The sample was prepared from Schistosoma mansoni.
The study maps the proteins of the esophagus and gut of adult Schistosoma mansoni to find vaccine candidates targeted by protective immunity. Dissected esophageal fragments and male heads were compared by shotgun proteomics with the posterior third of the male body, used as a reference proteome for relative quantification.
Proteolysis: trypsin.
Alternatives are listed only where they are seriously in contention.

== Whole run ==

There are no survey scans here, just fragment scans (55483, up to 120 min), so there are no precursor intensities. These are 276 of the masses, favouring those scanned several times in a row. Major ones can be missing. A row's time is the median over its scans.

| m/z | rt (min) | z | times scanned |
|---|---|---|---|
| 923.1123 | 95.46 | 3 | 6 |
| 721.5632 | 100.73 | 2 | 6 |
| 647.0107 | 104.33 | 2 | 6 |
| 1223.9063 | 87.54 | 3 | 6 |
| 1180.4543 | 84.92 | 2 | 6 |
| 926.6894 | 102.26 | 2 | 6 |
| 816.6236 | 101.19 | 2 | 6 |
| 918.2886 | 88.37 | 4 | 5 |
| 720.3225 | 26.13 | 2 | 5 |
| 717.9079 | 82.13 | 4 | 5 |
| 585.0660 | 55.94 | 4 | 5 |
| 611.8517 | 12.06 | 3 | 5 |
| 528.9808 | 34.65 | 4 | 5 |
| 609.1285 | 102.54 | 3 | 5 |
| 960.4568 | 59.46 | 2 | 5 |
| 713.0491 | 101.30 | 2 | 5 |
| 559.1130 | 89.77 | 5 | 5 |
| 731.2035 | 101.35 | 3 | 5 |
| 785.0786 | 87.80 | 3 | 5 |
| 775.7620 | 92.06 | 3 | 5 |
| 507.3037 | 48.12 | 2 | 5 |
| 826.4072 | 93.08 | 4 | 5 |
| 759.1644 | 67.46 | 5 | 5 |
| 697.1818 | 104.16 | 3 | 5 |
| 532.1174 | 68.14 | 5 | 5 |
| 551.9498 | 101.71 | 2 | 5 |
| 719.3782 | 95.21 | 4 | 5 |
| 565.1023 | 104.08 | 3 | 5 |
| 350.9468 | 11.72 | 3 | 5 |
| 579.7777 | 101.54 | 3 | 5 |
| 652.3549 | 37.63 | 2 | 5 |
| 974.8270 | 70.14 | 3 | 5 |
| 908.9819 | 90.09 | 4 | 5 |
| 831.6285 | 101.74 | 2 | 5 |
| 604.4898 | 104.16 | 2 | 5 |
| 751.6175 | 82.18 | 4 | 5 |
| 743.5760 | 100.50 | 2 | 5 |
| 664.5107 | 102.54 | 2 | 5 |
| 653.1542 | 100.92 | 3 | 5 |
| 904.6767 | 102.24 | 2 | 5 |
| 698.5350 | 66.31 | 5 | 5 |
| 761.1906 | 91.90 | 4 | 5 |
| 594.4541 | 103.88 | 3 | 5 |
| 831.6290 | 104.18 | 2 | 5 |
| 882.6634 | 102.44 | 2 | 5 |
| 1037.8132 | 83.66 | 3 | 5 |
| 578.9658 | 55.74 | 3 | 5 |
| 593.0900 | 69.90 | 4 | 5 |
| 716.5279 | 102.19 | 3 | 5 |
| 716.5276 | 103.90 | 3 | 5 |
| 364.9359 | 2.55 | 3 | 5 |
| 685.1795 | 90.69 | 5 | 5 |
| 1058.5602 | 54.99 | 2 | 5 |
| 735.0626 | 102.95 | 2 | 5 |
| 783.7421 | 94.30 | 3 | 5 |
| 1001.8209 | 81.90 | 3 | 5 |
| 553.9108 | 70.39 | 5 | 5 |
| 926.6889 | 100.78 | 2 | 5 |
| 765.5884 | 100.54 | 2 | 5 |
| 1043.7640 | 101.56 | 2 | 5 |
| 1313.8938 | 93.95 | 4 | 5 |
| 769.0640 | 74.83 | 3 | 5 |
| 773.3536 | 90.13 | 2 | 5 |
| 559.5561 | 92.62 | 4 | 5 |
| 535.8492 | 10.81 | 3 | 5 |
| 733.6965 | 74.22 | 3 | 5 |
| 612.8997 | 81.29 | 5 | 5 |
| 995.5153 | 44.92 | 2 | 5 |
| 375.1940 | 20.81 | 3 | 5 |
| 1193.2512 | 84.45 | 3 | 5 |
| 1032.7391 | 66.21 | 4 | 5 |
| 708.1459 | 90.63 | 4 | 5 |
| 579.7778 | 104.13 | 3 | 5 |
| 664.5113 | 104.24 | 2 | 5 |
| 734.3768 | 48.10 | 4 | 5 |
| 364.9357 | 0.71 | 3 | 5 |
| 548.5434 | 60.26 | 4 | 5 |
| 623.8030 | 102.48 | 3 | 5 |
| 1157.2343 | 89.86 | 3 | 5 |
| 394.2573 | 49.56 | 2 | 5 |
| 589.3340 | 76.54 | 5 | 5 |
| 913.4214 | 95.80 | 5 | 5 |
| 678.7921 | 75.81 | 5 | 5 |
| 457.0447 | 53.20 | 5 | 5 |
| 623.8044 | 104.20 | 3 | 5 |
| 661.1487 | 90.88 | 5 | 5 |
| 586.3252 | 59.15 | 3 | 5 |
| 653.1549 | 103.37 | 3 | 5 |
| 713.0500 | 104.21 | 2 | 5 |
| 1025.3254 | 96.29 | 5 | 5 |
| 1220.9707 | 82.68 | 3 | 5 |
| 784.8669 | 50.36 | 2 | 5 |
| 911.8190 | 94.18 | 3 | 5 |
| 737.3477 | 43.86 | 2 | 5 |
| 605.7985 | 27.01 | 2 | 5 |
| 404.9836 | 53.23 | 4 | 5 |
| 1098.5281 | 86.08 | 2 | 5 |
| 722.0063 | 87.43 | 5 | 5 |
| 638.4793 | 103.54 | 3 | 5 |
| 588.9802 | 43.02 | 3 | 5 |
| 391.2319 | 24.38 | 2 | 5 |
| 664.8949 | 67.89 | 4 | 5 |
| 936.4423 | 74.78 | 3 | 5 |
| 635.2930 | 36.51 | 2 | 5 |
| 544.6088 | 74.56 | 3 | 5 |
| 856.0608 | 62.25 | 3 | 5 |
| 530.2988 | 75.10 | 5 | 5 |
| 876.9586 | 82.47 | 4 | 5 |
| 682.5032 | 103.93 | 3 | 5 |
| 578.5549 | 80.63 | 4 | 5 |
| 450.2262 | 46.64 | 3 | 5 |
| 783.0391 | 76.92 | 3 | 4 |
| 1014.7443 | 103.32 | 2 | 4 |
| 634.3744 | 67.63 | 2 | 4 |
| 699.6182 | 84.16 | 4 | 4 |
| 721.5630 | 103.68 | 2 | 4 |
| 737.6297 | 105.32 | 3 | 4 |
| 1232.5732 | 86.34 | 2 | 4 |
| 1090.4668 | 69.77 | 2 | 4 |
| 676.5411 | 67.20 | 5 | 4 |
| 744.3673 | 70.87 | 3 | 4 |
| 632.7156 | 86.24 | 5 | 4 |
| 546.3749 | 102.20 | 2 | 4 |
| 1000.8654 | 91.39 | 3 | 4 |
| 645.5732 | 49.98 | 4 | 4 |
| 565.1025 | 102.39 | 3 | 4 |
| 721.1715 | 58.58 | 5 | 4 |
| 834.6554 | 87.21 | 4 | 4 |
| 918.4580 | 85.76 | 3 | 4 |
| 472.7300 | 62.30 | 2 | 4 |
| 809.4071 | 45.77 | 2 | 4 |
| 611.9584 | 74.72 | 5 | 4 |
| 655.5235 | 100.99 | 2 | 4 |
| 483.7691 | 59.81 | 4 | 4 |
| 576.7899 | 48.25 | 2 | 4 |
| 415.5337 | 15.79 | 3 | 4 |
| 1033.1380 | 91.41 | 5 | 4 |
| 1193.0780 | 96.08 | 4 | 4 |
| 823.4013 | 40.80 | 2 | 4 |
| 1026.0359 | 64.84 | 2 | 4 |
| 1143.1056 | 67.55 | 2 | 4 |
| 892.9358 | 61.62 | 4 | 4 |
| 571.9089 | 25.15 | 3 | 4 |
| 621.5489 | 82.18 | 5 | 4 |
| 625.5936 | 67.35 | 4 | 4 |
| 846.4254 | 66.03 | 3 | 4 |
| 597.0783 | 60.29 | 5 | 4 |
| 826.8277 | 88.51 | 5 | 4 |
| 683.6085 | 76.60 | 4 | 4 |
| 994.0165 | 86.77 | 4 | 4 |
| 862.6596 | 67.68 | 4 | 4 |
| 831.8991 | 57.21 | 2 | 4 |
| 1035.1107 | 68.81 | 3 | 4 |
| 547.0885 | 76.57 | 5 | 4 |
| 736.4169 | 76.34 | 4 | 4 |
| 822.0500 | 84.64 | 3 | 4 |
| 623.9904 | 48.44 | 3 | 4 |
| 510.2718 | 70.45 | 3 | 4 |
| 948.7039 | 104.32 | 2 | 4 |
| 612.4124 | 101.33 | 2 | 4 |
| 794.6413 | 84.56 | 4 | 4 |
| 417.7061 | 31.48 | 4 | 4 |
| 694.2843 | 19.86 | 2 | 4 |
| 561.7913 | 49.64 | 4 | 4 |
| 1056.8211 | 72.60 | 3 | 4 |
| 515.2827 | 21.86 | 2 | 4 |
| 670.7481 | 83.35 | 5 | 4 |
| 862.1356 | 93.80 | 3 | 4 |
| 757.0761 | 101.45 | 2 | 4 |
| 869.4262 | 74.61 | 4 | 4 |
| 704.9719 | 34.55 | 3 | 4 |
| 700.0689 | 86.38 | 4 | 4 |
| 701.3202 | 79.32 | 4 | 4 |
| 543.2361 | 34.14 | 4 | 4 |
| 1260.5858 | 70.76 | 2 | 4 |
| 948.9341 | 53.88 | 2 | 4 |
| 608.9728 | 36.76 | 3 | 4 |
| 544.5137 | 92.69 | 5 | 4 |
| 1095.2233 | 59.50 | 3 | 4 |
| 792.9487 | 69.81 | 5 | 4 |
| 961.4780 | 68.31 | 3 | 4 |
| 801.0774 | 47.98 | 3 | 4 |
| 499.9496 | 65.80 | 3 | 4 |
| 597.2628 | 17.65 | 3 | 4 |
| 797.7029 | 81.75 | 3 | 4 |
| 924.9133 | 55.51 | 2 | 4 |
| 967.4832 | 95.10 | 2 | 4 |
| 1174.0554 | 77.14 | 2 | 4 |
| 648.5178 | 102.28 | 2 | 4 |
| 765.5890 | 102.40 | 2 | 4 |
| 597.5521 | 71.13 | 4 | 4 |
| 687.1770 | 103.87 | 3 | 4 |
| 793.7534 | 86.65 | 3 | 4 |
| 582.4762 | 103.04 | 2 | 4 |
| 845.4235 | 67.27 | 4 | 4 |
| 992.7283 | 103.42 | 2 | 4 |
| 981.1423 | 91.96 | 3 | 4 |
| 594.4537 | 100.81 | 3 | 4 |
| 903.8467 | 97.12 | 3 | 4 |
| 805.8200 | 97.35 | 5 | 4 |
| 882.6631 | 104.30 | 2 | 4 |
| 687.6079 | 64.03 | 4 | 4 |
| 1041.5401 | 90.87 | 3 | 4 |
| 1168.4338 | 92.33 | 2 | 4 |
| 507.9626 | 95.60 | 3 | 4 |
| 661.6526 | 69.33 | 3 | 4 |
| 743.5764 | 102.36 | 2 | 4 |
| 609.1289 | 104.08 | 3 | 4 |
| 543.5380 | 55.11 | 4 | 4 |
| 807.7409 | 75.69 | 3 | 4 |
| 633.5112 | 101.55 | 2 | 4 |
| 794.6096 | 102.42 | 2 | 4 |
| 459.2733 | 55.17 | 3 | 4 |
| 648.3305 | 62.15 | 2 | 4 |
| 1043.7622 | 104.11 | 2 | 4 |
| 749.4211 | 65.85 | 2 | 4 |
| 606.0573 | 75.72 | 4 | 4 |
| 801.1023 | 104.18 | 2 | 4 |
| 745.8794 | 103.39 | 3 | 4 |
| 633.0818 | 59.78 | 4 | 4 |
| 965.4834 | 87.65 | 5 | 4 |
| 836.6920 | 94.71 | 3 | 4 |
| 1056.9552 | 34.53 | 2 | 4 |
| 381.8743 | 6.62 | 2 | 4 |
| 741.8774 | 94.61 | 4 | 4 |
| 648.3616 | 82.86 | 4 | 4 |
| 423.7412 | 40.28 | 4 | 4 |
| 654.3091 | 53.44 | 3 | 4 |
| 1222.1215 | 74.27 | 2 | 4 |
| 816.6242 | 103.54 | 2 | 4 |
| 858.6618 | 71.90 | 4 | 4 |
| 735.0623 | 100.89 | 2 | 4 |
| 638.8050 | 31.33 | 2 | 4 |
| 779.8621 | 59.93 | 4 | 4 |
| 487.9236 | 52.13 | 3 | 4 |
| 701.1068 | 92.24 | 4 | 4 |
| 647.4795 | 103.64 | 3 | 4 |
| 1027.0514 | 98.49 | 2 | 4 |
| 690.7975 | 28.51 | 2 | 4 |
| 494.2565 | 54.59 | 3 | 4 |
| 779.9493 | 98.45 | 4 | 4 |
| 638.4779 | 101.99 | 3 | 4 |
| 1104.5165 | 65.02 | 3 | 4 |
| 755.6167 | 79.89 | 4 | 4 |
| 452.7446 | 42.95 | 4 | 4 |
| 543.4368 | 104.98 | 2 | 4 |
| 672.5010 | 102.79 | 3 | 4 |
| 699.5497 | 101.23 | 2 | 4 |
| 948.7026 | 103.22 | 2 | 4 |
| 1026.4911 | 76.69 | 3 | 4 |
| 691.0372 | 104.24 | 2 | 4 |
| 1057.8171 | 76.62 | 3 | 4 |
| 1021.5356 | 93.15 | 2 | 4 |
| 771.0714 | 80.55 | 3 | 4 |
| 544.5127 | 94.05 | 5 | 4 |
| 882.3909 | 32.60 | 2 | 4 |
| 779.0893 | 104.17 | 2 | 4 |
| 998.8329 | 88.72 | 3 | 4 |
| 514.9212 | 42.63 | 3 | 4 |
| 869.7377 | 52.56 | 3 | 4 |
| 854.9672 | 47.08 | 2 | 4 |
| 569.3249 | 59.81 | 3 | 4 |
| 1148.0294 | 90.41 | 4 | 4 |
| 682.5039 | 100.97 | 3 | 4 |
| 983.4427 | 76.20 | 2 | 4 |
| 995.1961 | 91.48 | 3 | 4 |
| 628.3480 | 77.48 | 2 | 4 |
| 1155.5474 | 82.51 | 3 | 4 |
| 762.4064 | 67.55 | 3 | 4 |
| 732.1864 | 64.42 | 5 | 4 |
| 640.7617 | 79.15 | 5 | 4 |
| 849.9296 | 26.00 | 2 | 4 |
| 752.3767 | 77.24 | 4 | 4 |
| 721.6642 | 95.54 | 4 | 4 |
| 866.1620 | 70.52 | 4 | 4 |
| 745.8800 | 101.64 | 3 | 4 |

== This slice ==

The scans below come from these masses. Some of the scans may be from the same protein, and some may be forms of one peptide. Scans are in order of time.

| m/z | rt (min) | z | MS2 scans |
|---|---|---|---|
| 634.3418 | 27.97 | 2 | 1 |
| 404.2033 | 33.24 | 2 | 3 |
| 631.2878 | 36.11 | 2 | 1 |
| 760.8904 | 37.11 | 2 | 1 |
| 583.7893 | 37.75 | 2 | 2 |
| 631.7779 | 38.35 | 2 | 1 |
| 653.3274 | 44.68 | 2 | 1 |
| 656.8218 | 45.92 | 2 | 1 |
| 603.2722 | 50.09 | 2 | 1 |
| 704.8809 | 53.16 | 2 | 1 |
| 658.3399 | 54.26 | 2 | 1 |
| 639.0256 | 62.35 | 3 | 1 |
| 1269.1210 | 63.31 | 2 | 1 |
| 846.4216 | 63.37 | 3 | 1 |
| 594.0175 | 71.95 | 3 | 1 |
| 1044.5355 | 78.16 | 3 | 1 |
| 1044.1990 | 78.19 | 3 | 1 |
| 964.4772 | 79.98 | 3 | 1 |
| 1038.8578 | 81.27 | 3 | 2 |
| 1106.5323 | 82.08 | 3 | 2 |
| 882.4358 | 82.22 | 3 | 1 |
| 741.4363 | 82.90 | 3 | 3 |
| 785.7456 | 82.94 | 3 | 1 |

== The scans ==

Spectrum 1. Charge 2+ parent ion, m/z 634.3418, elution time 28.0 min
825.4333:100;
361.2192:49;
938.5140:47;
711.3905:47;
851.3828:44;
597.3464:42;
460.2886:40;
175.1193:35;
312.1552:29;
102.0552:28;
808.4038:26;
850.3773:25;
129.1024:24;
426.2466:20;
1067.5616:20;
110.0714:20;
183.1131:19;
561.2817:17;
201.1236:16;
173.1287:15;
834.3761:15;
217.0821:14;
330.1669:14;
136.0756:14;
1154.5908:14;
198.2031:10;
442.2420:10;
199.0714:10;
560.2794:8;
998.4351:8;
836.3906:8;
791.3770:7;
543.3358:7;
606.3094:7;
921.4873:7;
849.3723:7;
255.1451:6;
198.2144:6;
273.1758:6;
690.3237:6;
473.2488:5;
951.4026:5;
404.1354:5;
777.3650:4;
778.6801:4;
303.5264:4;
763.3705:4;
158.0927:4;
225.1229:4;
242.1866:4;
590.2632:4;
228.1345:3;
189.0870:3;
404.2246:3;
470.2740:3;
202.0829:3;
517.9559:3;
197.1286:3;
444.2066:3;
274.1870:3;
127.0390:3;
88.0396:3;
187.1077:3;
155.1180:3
Top candidate: LSELNNHVSVR
Conf.: near certain
Fragment annotation: 825.4333 [y7], 361.2192 [y3], 938.5140 [y8], 711.3905 [y6], 597.3464 [y5], 460.2886 [y4], 175.1193 [y1], 312.1552 [b3-H2O], 102.0552 [immonium E], 808.4038 [b7], 1067.5616 [y9], 110.0714 [immonium H], 183.1131 [b2-H2O], 201.1236 [b2], 173.1287 [a2], 217.0821 [internal-SE], 330.1669 [b3], 1154.5908 [y10], 199.0714 [internal-SE-H2O], 791.3770 [b7-NH3], 921.4873 [y8-NH3], 158.0927 [y1-NH3], 228.1345 [internal-LN], 189.0870 [internal-SE-CO], 444.2066 [internal-SELN], 274.1870 [y2], 187.1077 [internal-VS]

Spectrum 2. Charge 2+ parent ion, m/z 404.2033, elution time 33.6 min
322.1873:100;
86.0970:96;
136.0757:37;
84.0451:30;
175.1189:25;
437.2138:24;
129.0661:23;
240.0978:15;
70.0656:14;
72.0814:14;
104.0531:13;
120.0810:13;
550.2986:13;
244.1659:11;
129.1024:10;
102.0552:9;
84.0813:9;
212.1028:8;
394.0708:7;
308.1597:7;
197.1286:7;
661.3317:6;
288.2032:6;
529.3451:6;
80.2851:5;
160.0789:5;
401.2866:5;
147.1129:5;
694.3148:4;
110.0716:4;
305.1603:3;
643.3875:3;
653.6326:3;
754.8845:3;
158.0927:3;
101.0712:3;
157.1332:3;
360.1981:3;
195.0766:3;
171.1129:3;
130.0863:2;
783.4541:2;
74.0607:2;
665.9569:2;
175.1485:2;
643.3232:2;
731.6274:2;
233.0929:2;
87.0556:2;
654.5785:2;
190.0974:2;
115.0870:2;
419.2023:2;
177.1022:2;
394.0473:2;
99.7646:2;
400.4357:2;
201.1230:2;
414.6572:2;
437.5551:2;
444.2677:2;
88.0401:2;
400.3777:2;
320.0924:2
Top candidate: LGAEDFR
Conf.: very likely
Lower-ranked matches: LAADDFR - long shot
Fragment annotation for the leading candidate: 322.1873 [y2], 86.0970 [immonium L/I], 84.0451 [immonium E-H2O], 175.1189 [y1], 437.2138 [y3], 129.0661 [internal-GA], 120.0810 [immonium F], 102.0552 [immonium E], 694.3148 [y6], 305.1603 [y2-NH3], 158.0927 [y1-NH3], 101.0712 [internal-GA-CO], 171.1129 [b2], 419.2023 [y3-H2O], 88.0401 [immonium D]

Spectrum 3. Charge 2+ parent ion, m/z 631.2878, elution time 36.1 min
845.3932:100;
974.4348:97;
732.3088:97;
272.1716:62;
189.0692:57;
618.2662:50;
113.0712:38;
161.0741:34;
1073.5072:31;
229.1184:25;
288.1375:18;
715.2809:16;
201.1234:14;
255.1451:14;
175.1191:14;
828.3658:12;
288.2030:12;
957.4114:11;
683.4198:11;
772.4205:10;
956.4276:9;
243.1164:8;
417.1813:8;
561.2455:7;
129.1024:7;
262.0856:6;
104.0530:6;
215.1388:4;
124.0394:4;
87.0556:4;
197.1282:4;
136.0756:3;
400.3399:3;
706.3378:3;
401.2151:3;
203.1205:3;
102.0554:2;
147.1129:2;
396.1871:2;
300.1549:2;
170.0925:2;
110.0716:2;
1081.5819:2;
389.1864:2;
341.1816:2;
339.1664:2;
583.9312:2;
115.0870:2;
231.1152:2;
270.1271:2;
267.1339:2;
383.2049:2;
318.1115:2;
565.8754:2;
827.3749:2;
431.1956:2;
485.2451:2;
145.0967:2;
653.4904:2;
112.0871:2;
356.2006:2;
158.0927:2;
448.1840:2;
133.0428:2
Top candidate: GMVELNGC(cam)EPR
Conf.: near certain
Fragment annotation: 845.3932 [y7], 974.4348 [y8], 732.3088 [y6], 272.1716 [y2], 189.0692 [b2], 618.2662 [y5], 161.0741 [a2], 1073.5072 [y9], 229.1184 [internal-VE], 288.1375 [b3], 715.2809 [y6-NH3], 201.1234 [internal-VE-CO], 255.1451 [y2-NH3], 175.1191 [y1], 828.3658 [y7-NH3], 957.4114 [y8-NH3], 956.4276 [y8-H2O], 417.1813 [b4], 561.2455 [y4], 104.0530 [immonium M], 87.0556 [immonium N], 401.2151 [y3], 203.1205 [internal-MV-CO], 102.0554 [immonium E], 389.1864 [a4], 231.1152 [internal-MV], 270.1271 [b3-H2O], 383.2049 [y3-H2O], 827.3749 [y7-H2O], 112.0871 [immonium R-NH3], 158.0927 [y1-NH3], 133.0428 [immonium C(cam)]

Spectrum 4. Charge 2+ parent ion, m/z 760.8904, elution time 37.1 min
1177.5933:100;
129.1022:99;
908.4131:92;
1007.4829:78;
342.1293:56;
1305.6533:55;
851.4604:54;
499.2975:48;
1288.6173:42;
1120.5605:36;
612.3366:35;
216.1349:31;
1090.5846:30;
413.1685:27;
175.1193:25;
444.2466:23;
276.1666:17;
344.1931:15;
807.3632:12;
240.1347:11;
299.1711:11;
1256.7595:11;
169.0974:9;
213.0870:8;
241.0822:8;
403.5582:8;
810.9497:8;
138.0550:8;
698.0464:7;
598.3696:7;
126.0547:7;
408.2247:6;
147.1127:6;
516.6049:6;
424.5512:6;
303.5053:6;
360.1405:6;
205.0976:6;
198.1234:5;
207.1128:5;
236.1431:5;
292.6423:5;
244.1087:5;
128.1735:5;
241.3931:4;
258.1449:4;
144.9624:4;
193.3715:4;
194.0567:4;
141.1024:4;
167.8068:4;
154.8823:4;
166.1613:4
Top candidate: SKQGLVTC(cam)LEETR
Conf.: near certain
Fragment annotation: 1177.5933 [y10], 908.4131 [y7], 1007.4829 [y8], 342.1293 [internal-EET-H2O], 1305.6533 [y11], 1288.6173 [y11-NH3], 1120.5605 [y9], 216.1349 [b2], 175.1193 [y1], 276.1666 [y2], 344.1931 [b3], 807.3632 [y6], 299.1711 [internal-QGL], 360.1405 [internal-EET], 198.1234 [b2-H2O]

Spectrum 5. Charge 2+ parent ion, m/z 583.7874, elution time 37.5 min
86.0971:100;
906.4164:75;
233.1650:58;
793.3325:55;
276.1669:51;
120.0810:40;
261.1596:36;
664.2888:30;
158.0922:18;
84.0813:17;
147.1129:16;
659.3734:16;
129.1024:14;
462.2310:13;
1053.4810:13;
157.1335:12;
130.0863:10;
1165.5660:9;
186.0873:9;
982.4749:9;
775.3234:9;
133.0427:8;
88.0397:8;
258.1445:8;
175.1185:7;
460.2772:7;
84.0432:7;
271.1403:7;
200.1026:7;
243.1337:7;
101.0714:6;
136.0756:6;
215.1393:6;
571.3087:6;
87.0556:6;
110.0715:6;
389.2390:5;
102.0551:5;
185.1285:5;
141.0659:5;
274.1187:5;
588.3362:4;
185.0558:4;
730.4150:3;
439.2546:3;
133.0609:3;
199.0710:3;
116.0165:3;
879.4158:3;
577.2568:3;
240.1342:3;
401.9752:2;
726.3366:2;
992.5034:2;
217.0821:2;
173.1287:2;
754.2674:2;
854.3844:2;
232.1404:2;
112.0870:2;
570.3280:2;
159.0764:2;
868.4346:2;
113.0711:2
Top candidate: IFIESDADTR
Conf.: near certain
Fragment annotation: 86.0971 [immonium L/I], 906.4164 [y8], 233.1650 [a2], 793.3325 [y7], 276.1669 [y2], 120.0810 [immonium F], 261.1596 [b2], 664.2888 [y6], 158.0922 [y1-NH3], 462.2310 [y4], 1053.4810 [y9], 775.3234 [y7-H2O], 88.0397 [immonium D], 175.1185 [y1], 84.0432 [immonium E-H2O], 243.1337 [internal-IE], 215.1393 [internal-IE-CO], 102.0551 [immonium E], 199.0710 [internal-ES-H2O], 577.2568 [y5], 217.0821 [internal-ES], 112.0870 [immonium R-NH3]

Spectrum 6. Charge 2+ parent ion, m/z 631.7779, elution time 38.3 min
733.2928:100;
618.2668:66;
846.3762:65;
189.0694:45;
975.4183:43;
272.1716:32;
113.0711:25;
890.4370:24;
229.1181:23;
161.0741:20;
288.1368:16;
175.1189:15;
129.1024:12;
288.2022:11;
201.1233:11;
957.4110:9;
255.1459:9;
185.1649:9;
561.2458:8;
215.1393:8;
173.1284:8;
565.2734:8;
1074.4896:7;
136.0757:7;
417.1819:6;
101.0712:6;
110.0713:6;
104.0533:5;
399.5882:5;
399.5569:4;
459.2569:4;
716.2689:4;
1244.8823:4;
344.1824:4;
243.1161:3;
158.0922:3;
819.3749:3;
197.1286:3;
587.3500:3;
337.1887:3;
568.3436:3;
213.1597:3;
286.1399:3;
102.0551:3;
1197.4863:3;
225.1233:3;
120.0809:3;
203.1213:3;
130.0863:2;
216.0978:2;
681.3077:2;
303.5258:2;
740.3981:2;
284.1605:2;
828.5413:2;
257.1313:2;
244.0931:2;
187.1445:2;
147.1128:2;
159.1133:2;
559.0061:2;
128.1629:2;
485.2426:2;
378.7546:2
Compared with scan 3, this peptide measures about 0.98 Da heavier. The peaks in common include that scan's b2, b3, b4, y1, y2, y4 and y5. Moved by the same mass: that scan's y6 to 733.2928, y7 to 846.3762, y8 to 975.4183, y9 to 1074.4896.
Top candidate: GMVELN(deam)GC(cam)EPR
Conf.: near certain
Fragment annotation: 733.2928 [y6], 618.2668 [y5], 846.3762 [y7], 189.0694 [b2], 975.4183 [y8], 272.1716 [y2], 229.1181 [internal-VE], 161.0741 [a2], 288.1368 [b3], 175.1189 [y1], 201.1233 [internal-VE-CO], 957.4110 [y8-H2O], 255.1459 [y2-NH3], 561.2458 [y4], 1074.4896 [y9], 417.1819 [b4], 104.0533 [immonium M], 716.2689 [y6-NH3], 158.0922 [y1-NH3], 286.1399 [internal-LN(deam)G], 102.0551 [immonium E]

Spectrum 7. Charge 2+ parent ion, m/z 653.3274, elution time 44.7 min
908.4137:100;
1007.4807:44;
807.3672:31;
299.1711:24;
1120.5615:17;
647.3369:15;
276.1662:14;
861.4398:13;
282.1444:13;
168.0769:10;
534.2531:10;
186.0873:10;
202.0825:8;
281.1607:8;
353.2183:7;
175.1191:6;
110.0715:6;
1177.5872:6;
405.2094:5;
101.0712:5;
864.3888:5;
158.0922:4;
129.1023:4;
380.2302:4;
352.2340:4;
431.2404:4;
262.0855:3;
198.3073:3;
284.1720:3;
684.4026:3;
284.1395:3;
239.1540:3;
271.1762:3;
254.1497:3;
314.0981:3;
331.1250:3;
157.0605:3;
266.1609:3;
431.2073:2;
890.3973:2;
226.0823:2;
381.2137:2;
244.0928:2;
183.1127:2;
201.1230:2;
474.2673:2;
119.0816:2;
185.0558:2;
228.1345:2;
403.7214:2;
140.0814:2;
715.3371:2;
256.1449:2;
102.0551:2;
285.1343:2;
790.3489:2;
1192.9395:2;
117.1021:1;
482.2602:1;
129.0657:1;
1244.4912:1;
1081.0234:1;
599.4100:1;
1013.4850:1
Relative to scan 4, this peptide measures about 215.13 Da lighter. Shared peaks include scan 4's y1, y2, y6, y7, y8, y9 and y10.
Top candidate: QGLVTC(cam)LEETR
Conf.: near certain
Fragment annotation: 908.4137 [y7], 1007.4807 [y8], 807.3672 [y6], 299.1711 [b3], 1120.5615 [y9], 647.3369 [y5], 276.1662 [y2], 282.1444 [b3-NH3], 168.0769 [b2-H2O], 534.2531 [y4], 186.0873 [b2], 281.1607 [b3-H2O], 175.1191 [y1], 1177.5872 [y10], 405.2094 [y3], 101.0712 [a1], 158.0922 [a2], 380.2302 [b4-H2O], 262.0855 [internal-TC(cam)], 271.1762 [a3], 890.3973 [y7-H2O], 381.2137 [b4-NH3], 183.1127 [internal-VT-H2O], 201.1230 [internal-VT], 102.0551 [immonium E], 482.2602 [b5-NH3]

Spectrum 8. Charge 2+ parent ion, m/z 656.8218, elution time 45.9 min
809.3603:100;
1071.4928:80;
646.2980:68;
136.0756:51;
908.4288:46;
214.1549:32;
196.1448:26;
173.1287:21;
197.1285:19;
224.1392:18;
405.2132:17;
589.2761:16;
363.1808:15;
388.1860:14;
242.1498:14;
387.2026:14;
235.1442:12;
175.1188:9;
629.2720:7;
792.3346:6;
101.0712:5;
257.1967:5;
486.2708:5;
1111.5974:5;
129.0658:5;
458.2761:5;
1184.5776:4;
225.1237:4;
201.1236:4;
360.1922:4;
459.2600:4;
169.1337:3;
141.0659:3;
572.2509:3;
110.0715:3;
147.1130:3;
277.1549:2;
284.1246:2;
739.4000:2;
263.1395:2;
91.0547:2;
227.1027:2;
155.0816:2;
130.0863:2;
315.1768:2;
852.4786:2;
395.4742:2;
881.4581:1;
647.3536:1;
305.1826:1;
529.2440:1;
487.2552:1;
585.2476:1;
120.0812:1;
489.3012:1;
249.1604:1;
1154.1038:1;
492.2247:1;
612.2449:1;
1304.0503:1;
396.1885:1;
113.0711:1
Top candidate: QLYVYGPEGMR
Conf.: near certain
Fragment annotation: 809.3603 [y7], 1071.4928 [y9], 646.2980 [y6], 136.0756 [immonium Y], 908.4288 [y8], 214.1549 [a2], 224.1392 [b2-H2O], 405.2132 [b3], 589.2761 [y5], 363.1808 [y3], 388.1860 [b3-NH3], 242.1498 [b2], 387.2026 [b3-H2O], 235.1442 [internal-YV-CO], 175.1188 [y1], 629.2720 [y6-NH3], 792.3346 [y7-NH3], 101.0712 [a1], 486.2708 [b4-H2O], 1184.5776 [y10], 225.1237 [b2-NH3], 572.2509 [y5-NH3], 277.1549 [internal-LY], 284.1246 [internal-GPE], 263.1395 [internal-YV], 227.1027 [internal-PE], 155.0816 [internal-GP], 487.2552 [b4-NH3], 249.1604 [internal-LY-CO], 492.2247 [y4]
Probable co-eluting peptide: TVGTTLSYAISAK (2+), giving 147.1130 [y1], 201.1236 [b2], 305.1826 [y3], 489.3012 [y5], 739.4000 [y7], 852.4786 [y8], 1111.5974 [y11]

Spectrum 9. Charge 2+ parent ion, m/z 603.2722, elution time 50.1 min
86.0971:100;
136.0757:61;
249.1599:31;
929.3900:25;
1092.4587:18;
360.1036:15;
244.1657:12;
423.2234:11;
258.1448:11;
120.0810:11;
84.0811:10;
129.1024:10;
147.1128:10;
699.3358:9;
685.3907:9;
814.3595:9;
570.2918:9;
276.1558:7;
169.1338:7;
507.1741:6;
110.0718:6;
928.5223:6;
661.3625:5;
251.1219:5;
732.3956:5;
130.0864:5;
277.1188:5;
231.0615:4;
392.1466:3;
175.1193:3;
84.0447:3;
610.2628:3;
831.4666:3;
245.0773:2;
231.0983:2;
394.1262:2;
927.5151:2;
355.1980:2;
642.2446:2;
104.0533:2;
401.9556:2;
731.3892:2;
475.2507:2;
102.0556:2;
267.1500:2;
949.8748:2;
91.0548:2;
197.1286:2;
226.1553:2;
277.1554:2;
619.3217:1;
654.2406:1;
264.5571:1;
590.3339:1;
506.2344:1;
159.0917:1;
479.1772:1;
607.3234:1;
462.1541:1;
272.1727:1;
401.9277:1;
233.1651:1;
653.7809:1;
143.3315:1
Top candidate: IYDDEFFEK
Conf.: near certain
Fragment annotation: 86.0971 [immonium L/I], 136.0757 [immonium Y], 249.1599 [a2], 929.3900 [y7], 1092.4587 [y8], 360.1036 [internal-DDE], 423.2234 [y3], 258.1448 [y2-H2O], 120.0810 [immonium F], 84.0811 [immonium K-NH3], 129.1024 [y1-H2O], 147.1128 [y1], 699.3358 [y5], 814.3595 [y6], 570.2918 [y4], 276.1558 [y2], 507.1741 [internal-DDEF], 130.0864 [y1-NH3], 277.1188 [internal-EF], 231.0615 [internal-DD], 392.1466 [internal-DEF], 84.0447 [immonium E-H2O], 245.0773 [internal-DE], 394.1262 [internal-YDD], 102.0556 [immonium E], 277.1554 [b2]

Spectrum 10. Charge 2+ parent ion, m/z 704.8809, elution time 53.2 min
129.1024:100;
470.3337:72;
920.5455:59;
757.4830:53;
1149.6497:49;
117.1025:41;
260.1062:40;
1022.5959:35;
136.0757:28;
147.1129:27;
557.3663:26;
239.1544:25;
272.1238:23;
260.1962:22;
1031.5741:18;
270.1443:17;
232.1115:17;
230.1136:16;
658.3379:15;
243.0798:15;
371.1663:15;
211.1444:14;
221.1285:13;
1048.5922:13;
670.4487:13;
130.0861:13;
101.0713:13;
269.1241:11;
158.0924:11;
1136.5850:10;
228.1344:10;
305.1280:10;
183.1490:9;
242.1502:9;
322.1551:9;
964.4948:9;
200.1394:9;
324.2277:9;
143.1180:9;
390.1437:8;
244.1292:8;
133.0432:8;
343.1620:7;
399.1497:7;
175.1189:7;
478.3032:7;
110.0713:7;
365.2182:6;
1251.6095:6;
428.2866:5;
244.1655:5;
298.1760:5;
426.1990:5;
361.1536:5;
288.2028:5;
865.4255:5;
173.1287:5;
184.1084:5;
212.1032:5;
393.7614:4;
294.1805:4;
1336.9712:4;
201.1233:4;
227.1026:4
Top candidate: VC(cam)TQYSLSPLLK
Conf.: near certain
Fragment annotation: 129.1024 [y1-H2O], 470.3337 [y4], 920.5455 [y8], 757.4830 [y7], 1149.6497 [y10], 260.1062 [b2], 136.0757 [immonium Y], 147.1129 [y1], 557.3663 [y5], 260.1962 [y2], 1031.5741 [y9-NH3], 232.1115 [a2], 230.1136 [internal-TQ], 211.1444 [internal-PL], 670.4487 [y6], 130.0861 [y1-NH3], 101.0713 [immonium Q], 183.1490 [internal-PL-CO], 324.2277 [internal-PLL], 390.1437 [internal-C(cam)TQ], 133.0432 [immonium C(cam)], 298.1760 [internal-LSP], 361.1536 [b3], 173.1287 [internal-SL-CO], 212.1032 [internal-TQ-H2O], 201.1233 [internal-SL]

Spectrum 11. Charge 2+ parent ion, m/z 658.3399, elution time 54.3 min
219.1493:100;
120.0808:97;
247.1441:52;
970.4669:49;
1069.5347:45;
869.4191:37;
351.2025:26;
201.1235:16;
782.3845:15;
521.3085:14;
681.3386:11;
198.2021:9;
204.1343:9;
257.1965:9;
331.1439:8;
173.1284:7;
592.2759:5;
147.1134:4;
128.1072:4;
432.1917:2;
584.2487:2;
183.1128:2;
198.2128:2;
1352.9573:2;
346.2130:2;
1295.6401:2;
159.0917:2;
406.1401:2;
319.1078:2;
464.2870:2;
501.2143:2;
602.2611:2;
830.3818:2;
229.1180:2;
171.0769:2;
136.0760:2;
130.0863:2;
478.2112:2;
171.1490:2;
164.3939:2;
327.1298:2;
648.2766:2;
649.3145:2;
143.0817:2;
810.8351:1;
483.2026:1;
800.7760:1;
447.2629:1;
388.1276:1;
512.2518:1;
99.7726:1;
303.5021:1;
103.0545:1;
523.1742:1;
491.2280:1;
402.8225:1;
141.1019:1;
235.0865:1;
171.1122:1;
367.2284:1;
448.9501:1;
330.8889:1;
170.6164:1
Top candidate: FVVTSTC(cam)GLFGK
Conf.: near certain
Fragment annotation: 219.1493 [a2], 120.0808 [immonium F], 247.1441 [b2], 970.4669 [y9], 1069.5347 [y10], 869.4191 [y8], 351.2025 [y3], 201.1235 [internal-VT], 782.3845 [y7], 521.3085 [y5], 681.3386 [y6], 204.1343 [y2], 331.1439 [internal-C(cam)GL], 173.1284 [internal-VT-CO], 147.1134 [y1], 432.1917 [internal-TC(cam)GL], 183.1128 [internal-VT-H2O], 346.2130 [b3], 406.1401 [internal-STC(cam)G], 319.1078 [internal-TC(cam)G], 464.2870 [y4], 130.0863 [y1-NH3], 478.2112 [internal-C(cam)GLF], 447.2629 [b4], 171.1122 [internal-GL]

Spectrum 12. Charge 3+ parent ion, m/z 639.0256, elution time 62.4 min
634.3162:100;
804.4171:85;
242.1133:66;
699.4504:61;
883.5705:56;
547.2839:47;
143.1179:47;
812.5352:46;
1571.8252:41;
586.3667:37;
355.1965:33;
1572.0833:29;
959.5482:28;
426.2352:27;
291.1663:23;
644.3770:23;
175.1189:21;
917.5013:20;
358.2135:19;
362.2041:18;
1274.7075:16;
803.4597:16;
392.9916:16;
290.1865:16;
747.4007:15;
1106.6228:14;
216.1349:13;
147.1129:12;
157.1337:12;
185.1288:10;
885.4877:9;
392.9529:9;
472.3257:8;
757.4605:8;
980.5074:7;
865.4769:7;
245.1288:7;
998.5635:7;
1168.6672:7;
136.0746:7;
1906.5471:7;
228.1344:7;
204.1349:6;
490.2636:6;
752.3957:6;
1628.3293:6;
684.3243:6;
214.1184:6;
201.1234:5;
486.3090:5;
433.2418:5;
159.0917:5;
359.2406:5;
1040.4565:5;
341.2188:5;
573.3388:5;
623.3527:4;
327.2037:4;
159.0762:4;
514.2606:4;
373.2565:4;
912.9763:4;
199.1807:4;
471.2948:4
Top candidate: (ac)-AQIASKPFLIGISGGAASGK
Conf.: near certain
Fragment annotation: 634.3162 [y8], 804.4171 [y10], 242.1133 [b2], 547.2839 [y7], 355.1965 [b3], 426.2352 [b4], 291.1663 [y3], 917.5013 [y11], 358.2135 [internal-PFL], 362.2041 [y4], 1274.7075 [y14], 747.4007 [y9], 216.1349 [internal-SK], 147.1129 [y1], 157.1337 [internal-IA-CO], 185.1288 [internal-IA], 885.4877 [b8], 245.1288 [internal-PF], 998.5635 [b9], 1168.6672 [b11], 204.1349 [y2], 490.2636 [y6], 214.1184 [a2], 201.1234 [internal-IS], 486.3090 [internal-KPFL], 433.2418 [y5], 623.3527 [b6-H2O], 327.2037 [a3], 159.0762 [internal-AS], 471.2948 [internal-PFLI]

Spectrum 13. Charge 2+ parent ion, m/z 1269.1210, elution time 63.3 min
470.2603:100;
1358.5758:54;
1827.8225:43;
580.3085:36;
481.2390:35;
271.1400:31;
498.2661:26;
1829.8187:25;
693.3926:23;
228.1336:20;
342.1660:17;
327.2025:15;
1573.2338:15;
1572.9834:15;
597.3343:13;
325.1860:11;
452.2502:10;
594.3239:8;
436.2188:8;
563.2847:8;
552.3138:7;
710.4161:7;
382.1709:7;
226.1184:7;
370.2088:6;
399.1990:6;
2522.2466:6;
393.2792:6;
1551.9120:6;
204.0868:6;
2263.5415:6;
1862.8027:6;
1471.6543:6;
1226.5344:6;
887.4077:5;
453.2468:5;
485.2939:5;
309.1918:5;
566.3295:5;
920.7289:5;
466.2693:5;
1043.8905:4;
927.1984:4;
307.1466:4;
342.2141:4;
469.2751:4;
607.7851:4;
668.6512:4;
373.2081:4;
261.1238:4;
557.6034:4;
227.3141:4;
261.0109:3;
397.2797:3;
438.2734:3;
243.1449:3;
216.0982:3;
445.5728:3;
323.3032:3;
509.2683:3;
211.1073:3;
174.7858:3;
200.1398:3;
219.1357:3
Top candidate: GNVQVVIPYLTESYSSSQDPPEK
Conf.: very likely
Fragment annotation: 470.2603 [y4], 1827.8225 [y16], 580.3085 [b6-NH3], 481.2390 [b5-NH3], 271.1400 [b3], 498.2661 [b5], 693.3926 [b7-NH3], 228.1336 [internal-VQ], 327.2025 [internal-VQV], 597.3343 [b6], 452.2502 [y4-H2O], 710.4161 [b7], 382.1709 [b4-NH3], 399.1990 [b4], 887.4077 [y8], 373.2081 [y3], 261.1238 [internal-PY], 243.1449 [a3], 216.0982 [internal-SQ], 200.1398 [internal-VQ-CO]

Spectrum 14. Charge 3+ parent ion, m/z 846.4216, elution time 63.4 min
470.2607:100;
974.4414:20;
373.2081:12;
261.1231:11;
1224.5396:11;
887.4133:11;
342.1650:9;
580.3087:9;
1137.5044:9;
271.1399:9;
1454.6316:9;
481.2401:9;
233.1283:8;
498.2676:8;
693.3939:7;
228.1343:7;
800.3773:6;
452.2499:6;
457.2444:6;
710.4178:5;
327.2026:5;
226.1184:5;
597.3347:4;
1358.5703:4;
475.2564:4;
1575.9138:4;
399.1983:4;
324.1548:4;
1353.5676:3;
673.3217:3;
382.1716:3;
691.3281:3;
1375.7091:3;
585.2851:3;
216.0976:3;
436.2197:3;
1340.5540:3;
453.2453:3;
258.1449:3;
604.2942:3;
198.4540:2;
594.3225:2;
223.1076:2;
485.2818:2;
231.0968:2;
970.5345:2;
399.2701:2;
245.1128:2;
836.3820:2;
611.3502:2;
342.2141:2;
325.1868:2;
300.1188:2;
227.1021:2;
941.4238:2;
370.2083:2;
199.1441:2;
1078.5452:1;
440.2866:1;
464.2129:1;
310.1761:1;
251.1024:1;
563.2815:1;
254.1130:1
Same neutral mass as scan 13, in a different charge state and at about the same time. Shared peaks include that scan's b3, b4, b5, b6, b7, y3, y4 and y8.
Top candidate: GNVQVVIPYLTESYSSSQDPPEK
Conf.: near certain
Fragment annotation: 470.2607 [y4], 974.4414 [y9], 373.2081 [y3], 261.1231 [internal-PY], 1224.5396 [y11], 887.4133 [y8], 580.3087 [b6-NH3], 1137.5044 [y10], 271.1399 [b3], 1454.6316 [y13], 481.2401 [b5-NH3], 233.1283 [internal-PY-CO], 498.2676 [b5], 693.3939 [b7-NH3], 228.1343 [internal-VQ], 800.3773 [y7], 452.2499 [y4-H2O], 710.4178 [b7], 327.2026 [internal-VQV], 597.3347 [b6], 475.2564 [internal-PYLT], 399.1983 [b4], 324.1548 [internal-PPE], 1353.5676 [y12], 382.1716 [b4-NH3], 691.3281 [internal-PYLTES], 585.2851 [y5], 216.0976 [internal-SQ], 258.1449 [y2-H2O], 604.2942 [internal-PYLTE], 223.1076 [internal-SY-CO], 231.0968 [internal-TE], 970.5345 [b9], 227.1021 [internal-PE], 199.1441 [internal-VV], 440.2866 [internal-QVVI], 251.1024 [internal-SY], 254.1130 [b3-NH3]

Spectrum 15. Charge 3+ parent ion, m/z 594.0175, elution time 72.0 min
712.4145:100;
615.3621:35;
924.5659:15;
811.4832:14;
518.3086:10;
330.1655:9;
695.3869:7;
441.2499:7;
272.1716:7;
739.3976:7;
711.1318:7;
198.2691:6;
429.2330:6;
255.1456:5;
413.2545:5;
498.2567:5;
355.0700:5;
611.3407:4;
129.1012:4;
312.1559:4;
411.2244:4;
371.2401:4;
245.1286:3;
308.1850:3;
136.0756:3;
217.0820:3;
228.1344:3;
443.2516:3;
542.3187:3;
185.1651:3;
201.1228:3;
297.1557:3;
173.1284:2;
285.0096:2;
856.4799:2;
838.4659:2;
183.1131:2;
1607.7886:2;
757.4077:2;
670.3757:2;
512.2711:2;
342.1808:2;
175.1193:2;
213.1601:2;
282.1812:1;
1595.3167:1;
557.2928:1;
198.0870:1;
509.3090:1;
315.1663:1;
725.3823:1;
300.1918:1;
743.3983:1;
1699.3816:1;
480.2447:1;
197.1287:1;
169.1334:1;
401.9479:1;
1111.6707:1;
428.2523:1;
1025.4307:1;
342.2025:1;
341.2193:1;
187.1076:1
Top candidate: ISEIVQSVIVPPFVPR
Conf.: near certain
Fragment annotation: 712.4145 [y6], 615.3621 [y5], 924.5659 [y8], 811.4832 [y7], 518.3086 [y4], 330.1655 [b3], 695.3869 [y6-NH3], 441.2499 [internal-VPPF], 272.1716 [y2], 739.3976 [b7-H2O], 429.2330 [internal-SEIV], 255.1456 [y2-NH3], 312.1559 [b3-H2O], 371.2401 [y3], 245.1286 [internal-PF], 308.1850 [y5++], 217.0820 [internal-SE], 228.1344 [internal-VQ], 443.2516 [b4], 542.3187 [b5], 185.1651 [internal-IV-CO], 201.1228 [b2], 297.1557 [internal-VQS-H2O], 173.1284 [a2], 856.4799 [b8], 838.4659 [b8-H2O], 183.1131 [b2-H2O], 757.4077 [b7], 670.3757 [b6], 342.1808 [internal-PPF], 175.1193 [y1], 213.1601 [internal-IV], 282.1812 [internal-SVI-H2O], 315.1663 [internal-VQS], 300.1918 [internal-SVI], 197.1287 [internal-VP], 169.1334 [internal-VP-CO], 428.2523 [internal-IVQS], 342.2025 [internal-EIV], 341.2193 [internal-IVQ], 187.1076 [internal-SV]

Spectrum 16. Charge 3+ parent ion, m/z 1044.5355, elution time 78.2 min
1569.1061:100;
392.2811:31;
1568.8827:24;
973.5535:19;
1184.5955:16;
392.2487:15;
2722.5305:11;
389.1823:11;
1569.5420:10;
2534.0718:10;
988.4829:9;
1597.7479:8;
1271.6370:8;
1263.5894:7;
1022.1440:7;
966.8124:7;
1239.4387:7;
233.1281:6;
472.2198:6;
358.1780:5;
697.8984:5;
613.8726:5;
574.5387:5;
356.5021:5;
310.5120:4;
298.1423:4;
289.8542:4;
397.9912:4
Top candidate: M(ox)PLKINFLPYQTAYYSPVFMTTDFVK picked at isotope +1
Conf.: toss-up
Lower-ranked matches: MP(ox)LKINFLPYQTAYYSPVFMTTDFVK picked at isotope +1 - long shot
Fragment annotation for the leading candidate: 973.5535 [b8], 1184.5955 [y10], 988.4829 [y8], 1597.7479 [y13], 1271.6370 [y11], 358.1780 [b3]

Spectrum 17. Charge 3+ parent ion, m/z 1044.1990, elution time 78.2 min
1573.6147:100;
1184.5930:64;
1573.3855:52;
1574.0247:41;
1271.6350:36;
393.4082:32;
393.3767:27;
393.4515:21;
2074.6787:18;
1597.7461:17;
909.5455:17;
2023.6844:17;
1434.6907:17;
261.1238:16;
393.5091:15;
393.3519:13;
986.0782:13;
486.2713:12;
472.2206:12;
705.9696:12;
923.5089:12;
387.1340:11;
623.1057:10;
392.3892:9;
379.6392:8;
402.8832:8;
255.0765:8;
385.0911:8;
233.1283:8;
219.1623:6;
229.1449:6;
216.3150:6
Top candidate: M(ox)PLKINFLPYQTAYYSPVFMTTDFVK
Conf.: toss-up
Fragment annotation: 1184.5930 [y10], 1271.6350 [y11], 1597.7461 [y13], 909.5455 [b8-CH4SO], 1434.6907 [y12], 486.2713 [b4]

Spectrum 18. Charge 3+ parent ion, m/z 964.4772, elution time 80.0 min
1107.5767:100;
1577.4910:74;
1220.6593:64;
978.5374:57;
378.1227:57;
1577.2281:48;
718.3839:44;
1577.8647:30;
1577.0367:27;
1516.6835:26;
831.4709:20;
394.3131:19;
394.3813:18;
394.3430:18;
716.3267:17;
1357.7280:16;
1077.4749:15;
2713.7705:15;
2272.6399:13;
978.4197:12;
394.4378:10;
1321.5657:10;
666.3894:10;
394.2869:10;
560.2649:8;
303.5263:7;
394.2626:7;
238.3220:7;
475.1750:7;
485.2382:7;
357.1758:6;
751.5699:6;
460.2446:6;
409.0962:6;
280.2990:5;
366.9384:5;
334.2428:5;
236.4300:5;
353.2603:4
Top candidate: C(pyrocam)PHPLQFDVQDLTHLEFISAASNLR
Conf.: toss-up
Fragment annotation: 1107.5767 [y10], 1220.6593 [y11], 978.5374 [y9], 378.1227 [b3], 718.3839 [y7], 1516.6835 [b13-H2O], 831.4709 [y8], 716.3267 [b6], 1357.7280 [y12], 1077.4749 [b9], 978.4197 [b8], 475.1750 [b4], 357.1758 [internal-QDL]

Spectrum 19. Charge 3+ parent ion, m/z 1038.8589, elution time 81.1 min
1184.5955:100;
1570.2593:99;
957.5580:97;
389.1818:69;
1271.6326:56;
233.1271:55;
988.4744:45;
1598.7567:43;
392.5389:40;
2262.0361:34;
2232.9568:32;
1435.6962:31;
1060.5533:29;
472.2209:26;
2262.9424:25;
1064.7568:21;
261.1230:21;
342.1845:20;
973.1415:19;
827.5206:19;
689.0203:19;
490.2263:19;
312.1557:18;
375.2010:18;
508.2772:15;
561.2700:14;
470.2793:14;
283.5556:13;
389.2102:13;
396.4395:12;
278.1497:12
Top candidate: MPLKINFLPYQTAYYSPVFMTTDFVK
Conf.: very likely
Fragment annotation: 1184.5955 [y10], 957.5580 [b8], 389.1818 [internal-PYQ], 1271.6326 [y11], 988.4744 [y8], 342.1845 [b3], 490.2263 [internal-PYQT], 375.2010 [internal-INF], 508.2772 [y4], 561.2700 [internal-PYQTA], 470.2793 [b4]

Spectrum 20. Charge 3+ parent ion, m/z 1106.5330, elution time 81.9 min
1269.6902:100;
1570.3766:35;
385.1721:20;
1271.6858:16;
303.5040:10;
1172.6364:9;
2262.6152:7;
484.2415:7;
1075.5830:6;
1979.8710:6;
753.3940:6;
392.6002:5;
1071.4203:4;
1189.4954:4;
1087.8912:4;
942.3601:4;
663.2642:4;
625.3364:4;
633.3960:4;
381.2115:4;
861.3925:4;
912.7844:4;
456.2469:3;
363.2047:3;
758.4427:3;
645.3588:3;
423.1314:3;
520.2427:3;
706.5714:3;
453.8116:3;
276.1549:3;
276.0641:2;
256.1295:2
Top candidate: VFC(cam)DFGTDFVVYDPTGEVPPSVMIQQIEK
Conf.: very likely
Fragment annotation: 1269.6902 [y11], 385.1721 [internal-PTGE], 1172.6364 [y10], 484.2415 [internal-PTGEV], 1075.5830 [y9], 1071.4203 [b9-H2O], 942.3601 [b8], 625.3364 [internal-PPSVMI], 381.2115 [internal-VPPS], 758.4427 [y6], 645.3588 [y5], 423.1314 [internal-FC(cam)D], 276.1549 [y2], 276.0641 [internal-C(cam)D], 256.1295 [internal-PTG]

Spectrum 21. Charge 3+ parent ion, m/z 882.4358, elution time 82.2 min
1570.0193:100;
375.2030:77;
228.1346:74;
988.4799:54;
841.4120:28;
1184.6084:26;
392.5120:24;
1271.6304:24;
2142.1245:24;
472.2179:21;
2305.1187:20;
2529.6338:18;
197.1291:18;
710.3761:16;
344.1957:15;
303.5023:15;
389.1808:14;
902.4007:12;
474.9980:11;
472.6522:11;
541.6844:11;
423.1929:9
Against scan 19, the neutral mass is about 469.27 Da lighter. Shared peaks include that scan's y8, y10 and y11.
Top candidate: INFLPYQTAYYSPVFMTTDFVK
Conf.: very likely
Fragment annotation: 375.2030 [b3], 228.1346 [b2], 988.4799 [y8], 841.4120 [y7], 1184.6084 [y10], 1271.6304 [y11], 197.1291 [y3++], 710.3761 [y6], 344.1957 [internal-PVF], 389.1808 [internal-PYQ]

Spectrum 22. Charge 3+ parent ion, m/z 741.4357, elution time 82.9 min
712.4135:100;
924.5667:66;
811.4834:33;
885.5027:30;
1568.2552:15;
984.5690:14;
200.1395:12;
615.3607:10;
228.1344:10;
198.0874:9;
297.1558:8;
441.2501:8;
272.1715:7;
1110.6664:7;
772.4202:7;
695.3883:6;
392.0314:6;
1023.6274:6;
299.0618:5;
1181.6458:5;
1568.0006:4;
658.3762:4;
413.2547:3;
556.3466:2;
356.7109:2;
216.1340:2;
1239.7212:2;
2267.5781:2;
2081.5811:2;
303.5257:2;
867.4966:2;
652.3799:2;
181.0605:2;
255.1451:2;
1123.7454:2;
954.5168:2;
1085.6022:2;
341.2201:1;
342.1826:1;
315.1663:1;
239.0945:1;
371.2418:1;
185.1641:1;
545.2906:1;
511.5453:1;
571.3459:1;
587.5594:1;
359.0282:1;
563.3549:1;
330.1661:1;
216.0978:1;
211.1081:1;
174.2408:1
Compared with scan 15, this peptide measures about 442.25 Da heavier. The peaks in common include that scan's y2, y3, y5, y6, y7 and y8. Shifted by that mass: scan 15's b3 to 772.4202 (b7 here), b4 to 885.5027 (b8 here), b5 to 984.5690 (b9 here).
Top candidate: NLSKISEIVQSVIVPPFVPR
Conf.: near certain
Fragment annotation: 712.4135 [y6], 924.5667 [y8], 811.4834 [y7], 885.5027 [b8], 984.5690 [b9], 200.1395 [a2], 615.3607 [y5], 228.1344 [b2], 198.0874 [internal-QS-H2O], 297.1558 [b3-H2O], 441.2501 [internal-VPPF], 272.1715 [y2], 1110.6664 [y10], 772.4202 [b7], 695.3883 [y6-NH3], 1023.6274 [y9], 1181.6458 [b11-H2O], 556.3466 [b5], 356.7109 [y6++], 216.1340 [internal-SK], 867.4966 [b8-H2O], 255.1451 [y2-NH3], 341.2201 [internal-IVQ], 342.1826 [internal-PPF], 315.1663 [b3], 371.2418 [y3], 330.1661 [internal-ISE], 216.0978 [internal-QS], 211.1081 [b2-NH3]

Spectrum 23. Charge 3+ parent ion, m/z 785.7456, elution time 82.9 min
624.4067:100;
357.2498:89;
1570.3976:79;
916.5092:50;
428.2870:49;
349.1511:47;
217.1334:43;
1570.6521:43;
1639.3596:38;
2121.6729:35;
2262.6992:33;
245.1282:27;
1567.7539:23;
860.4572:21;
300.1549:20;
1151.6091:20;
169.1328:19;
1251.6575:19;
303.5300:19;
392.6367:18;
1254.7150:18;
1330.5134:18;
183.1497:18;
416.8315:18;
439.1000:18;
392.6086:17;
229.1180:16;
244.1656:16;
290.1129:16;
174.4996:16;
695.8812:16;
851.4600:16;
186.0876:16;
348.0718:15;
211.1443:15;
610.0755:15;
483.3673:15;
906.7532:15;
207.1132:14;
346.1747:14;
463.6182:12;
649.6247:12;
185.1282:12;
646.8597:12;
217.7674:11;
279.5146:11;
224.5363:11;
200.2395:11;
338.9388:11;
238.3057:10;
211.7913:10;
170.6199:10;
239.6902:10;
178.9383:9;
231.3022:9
Top candidate: NAYVDLALPFTSFYEPVAPIK
Conf.: very likely
Fragment annotation: 624.4067 [y6], 357.2498 [y3], 916.5092 [y8], 428.2870 [y4], 349.1511 [b3], 860.4572 [b8], 300.1549 [internal-DLA], 1251.6575 [y11], 186.0876 [b2], 346.1747 [internal-PFT]

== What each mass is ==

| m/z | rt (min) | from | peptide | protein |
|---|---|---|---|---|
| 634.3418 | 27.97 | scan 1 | LSELNNHVSVR | E1 ubiquitin-activating enzyme (A0A3Q0KRK3) |
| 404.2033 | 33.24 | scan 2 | LGAEDFR | E1 ubiquitin-activating enzyme (A0A3Q0KRK3) |
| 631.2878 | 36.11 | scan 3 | GMVELNGC(cam)EPR | E1 ubiquitin-activating enzyme (A0A3Q0KRK3) |
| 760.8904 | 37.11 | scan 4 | SKQGLVTC(cam)LEETR | E1 ubiquitin-activating enzyme (A0A3Q0KRK3) |
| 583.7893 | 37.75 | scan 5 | IFIESDADTR | uridine/cytidine kinase (G4LVP0) |
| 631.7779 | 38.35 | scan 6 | GMVELN(deam)GC(cam)EPR | E1 ubiquitin-activating enzyme (A0A3Q0KRK3) |
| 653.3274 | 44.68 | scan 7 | QGLVTC(cam)LEETR | E1 ubiquitin-activating enzyme (A0A3Q0KRK3) |
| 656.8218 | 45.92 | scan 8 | QLYVYGPEGMR | E1 ubiquitin-activating enzyme (A0A3Q0KRK3) |
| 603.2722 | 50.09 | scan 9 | IYDDEFFEK | E1 ubiquitin-activating enzyme (A0A3Q0KRK3) |
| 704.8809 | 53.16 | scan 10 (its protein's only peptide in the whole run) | VC(cam)TQYSLSPLLK | Protein jagunal 1 (G4VQM4) (rests on one peptide) |
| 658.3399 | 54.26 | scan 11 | FVVTSTC(cam)GLFGK | E1 ubiquitin-activating enzyme (A0A3Q0KRK3) |
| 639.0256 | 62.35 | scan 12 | (ac)-AQIASKPFLIGISGGAASGK | uridine/cytidine kinase (G4LVP0) |
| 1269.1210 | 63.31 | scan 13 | GNVQVVIPYLTESYSSSQDPPEK | E1 ubiquitin-activating enzyme (A0A3Q0KRK3) |
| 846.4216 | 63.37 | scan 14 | GNVQVVIPYLTESYSSSQDPPEK | E1 ubiquitin-activating enzyme (A0A3Q0KRK3) |
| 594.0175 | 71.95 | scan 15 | ISEIVQSVIVPPFVPR | E1 ubiquitin-activating enzyme (A0A3Q0KRK3) |
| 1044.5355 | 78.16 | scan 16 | M(ox)PLKINFLPYQTAYYSPVFMTTDFVK picked at isotope +1 (only a guess) | E1 ubiquitin-activating enzyme (A0A3Q0KRK3), if the peptide is right |
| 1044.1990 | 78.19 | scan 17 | M(ox)PLKINFLPYQTAYYSPVFMTTDFVK (uncertain) | E1 ubiquitin-activating enzyme (A0A3Q0KRK3), if the peptide is right |
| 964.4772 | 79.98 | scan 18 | C(pyrocam)PHPLQFDVQDLTHLEFISAASNLR (only a guess) | E1 ubiquitin-activating enzyme (A0A3Q0KRK3), if the peptide is right |
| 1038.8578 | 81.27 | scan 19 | MPLKINFLPYQTAYYSPVFMTTDFVK | E1 ubiquitin-activating enzyme (A0A3Q0KRK3) |
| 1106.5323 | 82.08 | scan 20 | VFC(cam)DFGTDFVVYDPTGEVPPSVMIQQIEK | E1 ubiquitin-activating enzyme (A0A3Q0KRK3) |
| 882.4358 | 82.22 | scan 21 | INFLPYQTAYYSPVFMTTDFVK | E1 ubiquitin-activating enzyme (A0A3Q0KRK3) |
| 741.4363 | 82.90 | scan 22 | NLSKISEIVQSVIVPPFVPR | E1 ubiquitin-activating enzyme (A0A3Q0KRK3) |
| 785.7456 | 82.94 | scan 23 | NAYVDLALPFTSFYEPVAPIK | E1 ubiquitin-activating enzyme (A0A3Q0KRK3) |

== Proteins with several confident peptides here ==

- Scans 1, 2, 3, 4, 6, 7, 8, 9, 11, 13, 14, 15, 19, 20, 21, 22 and 23: 15 peptides of E1 ubiquitin-activating enzyme (A0A3Q0KRK3). These scans cover residues 52-62, 129-139, 146-152, 181-234, 250-260, 292-317, 558-566, 604-626, 783-802 and 926-946 of its 1057 residues. Scans 16, 17 and 18 may belong here too.
- Scans 5 and 12: 2 peptides of uridine/cytidine kinase (G4LVP0). These scans cover residues 2-21 and 139-148 of its 245 residues.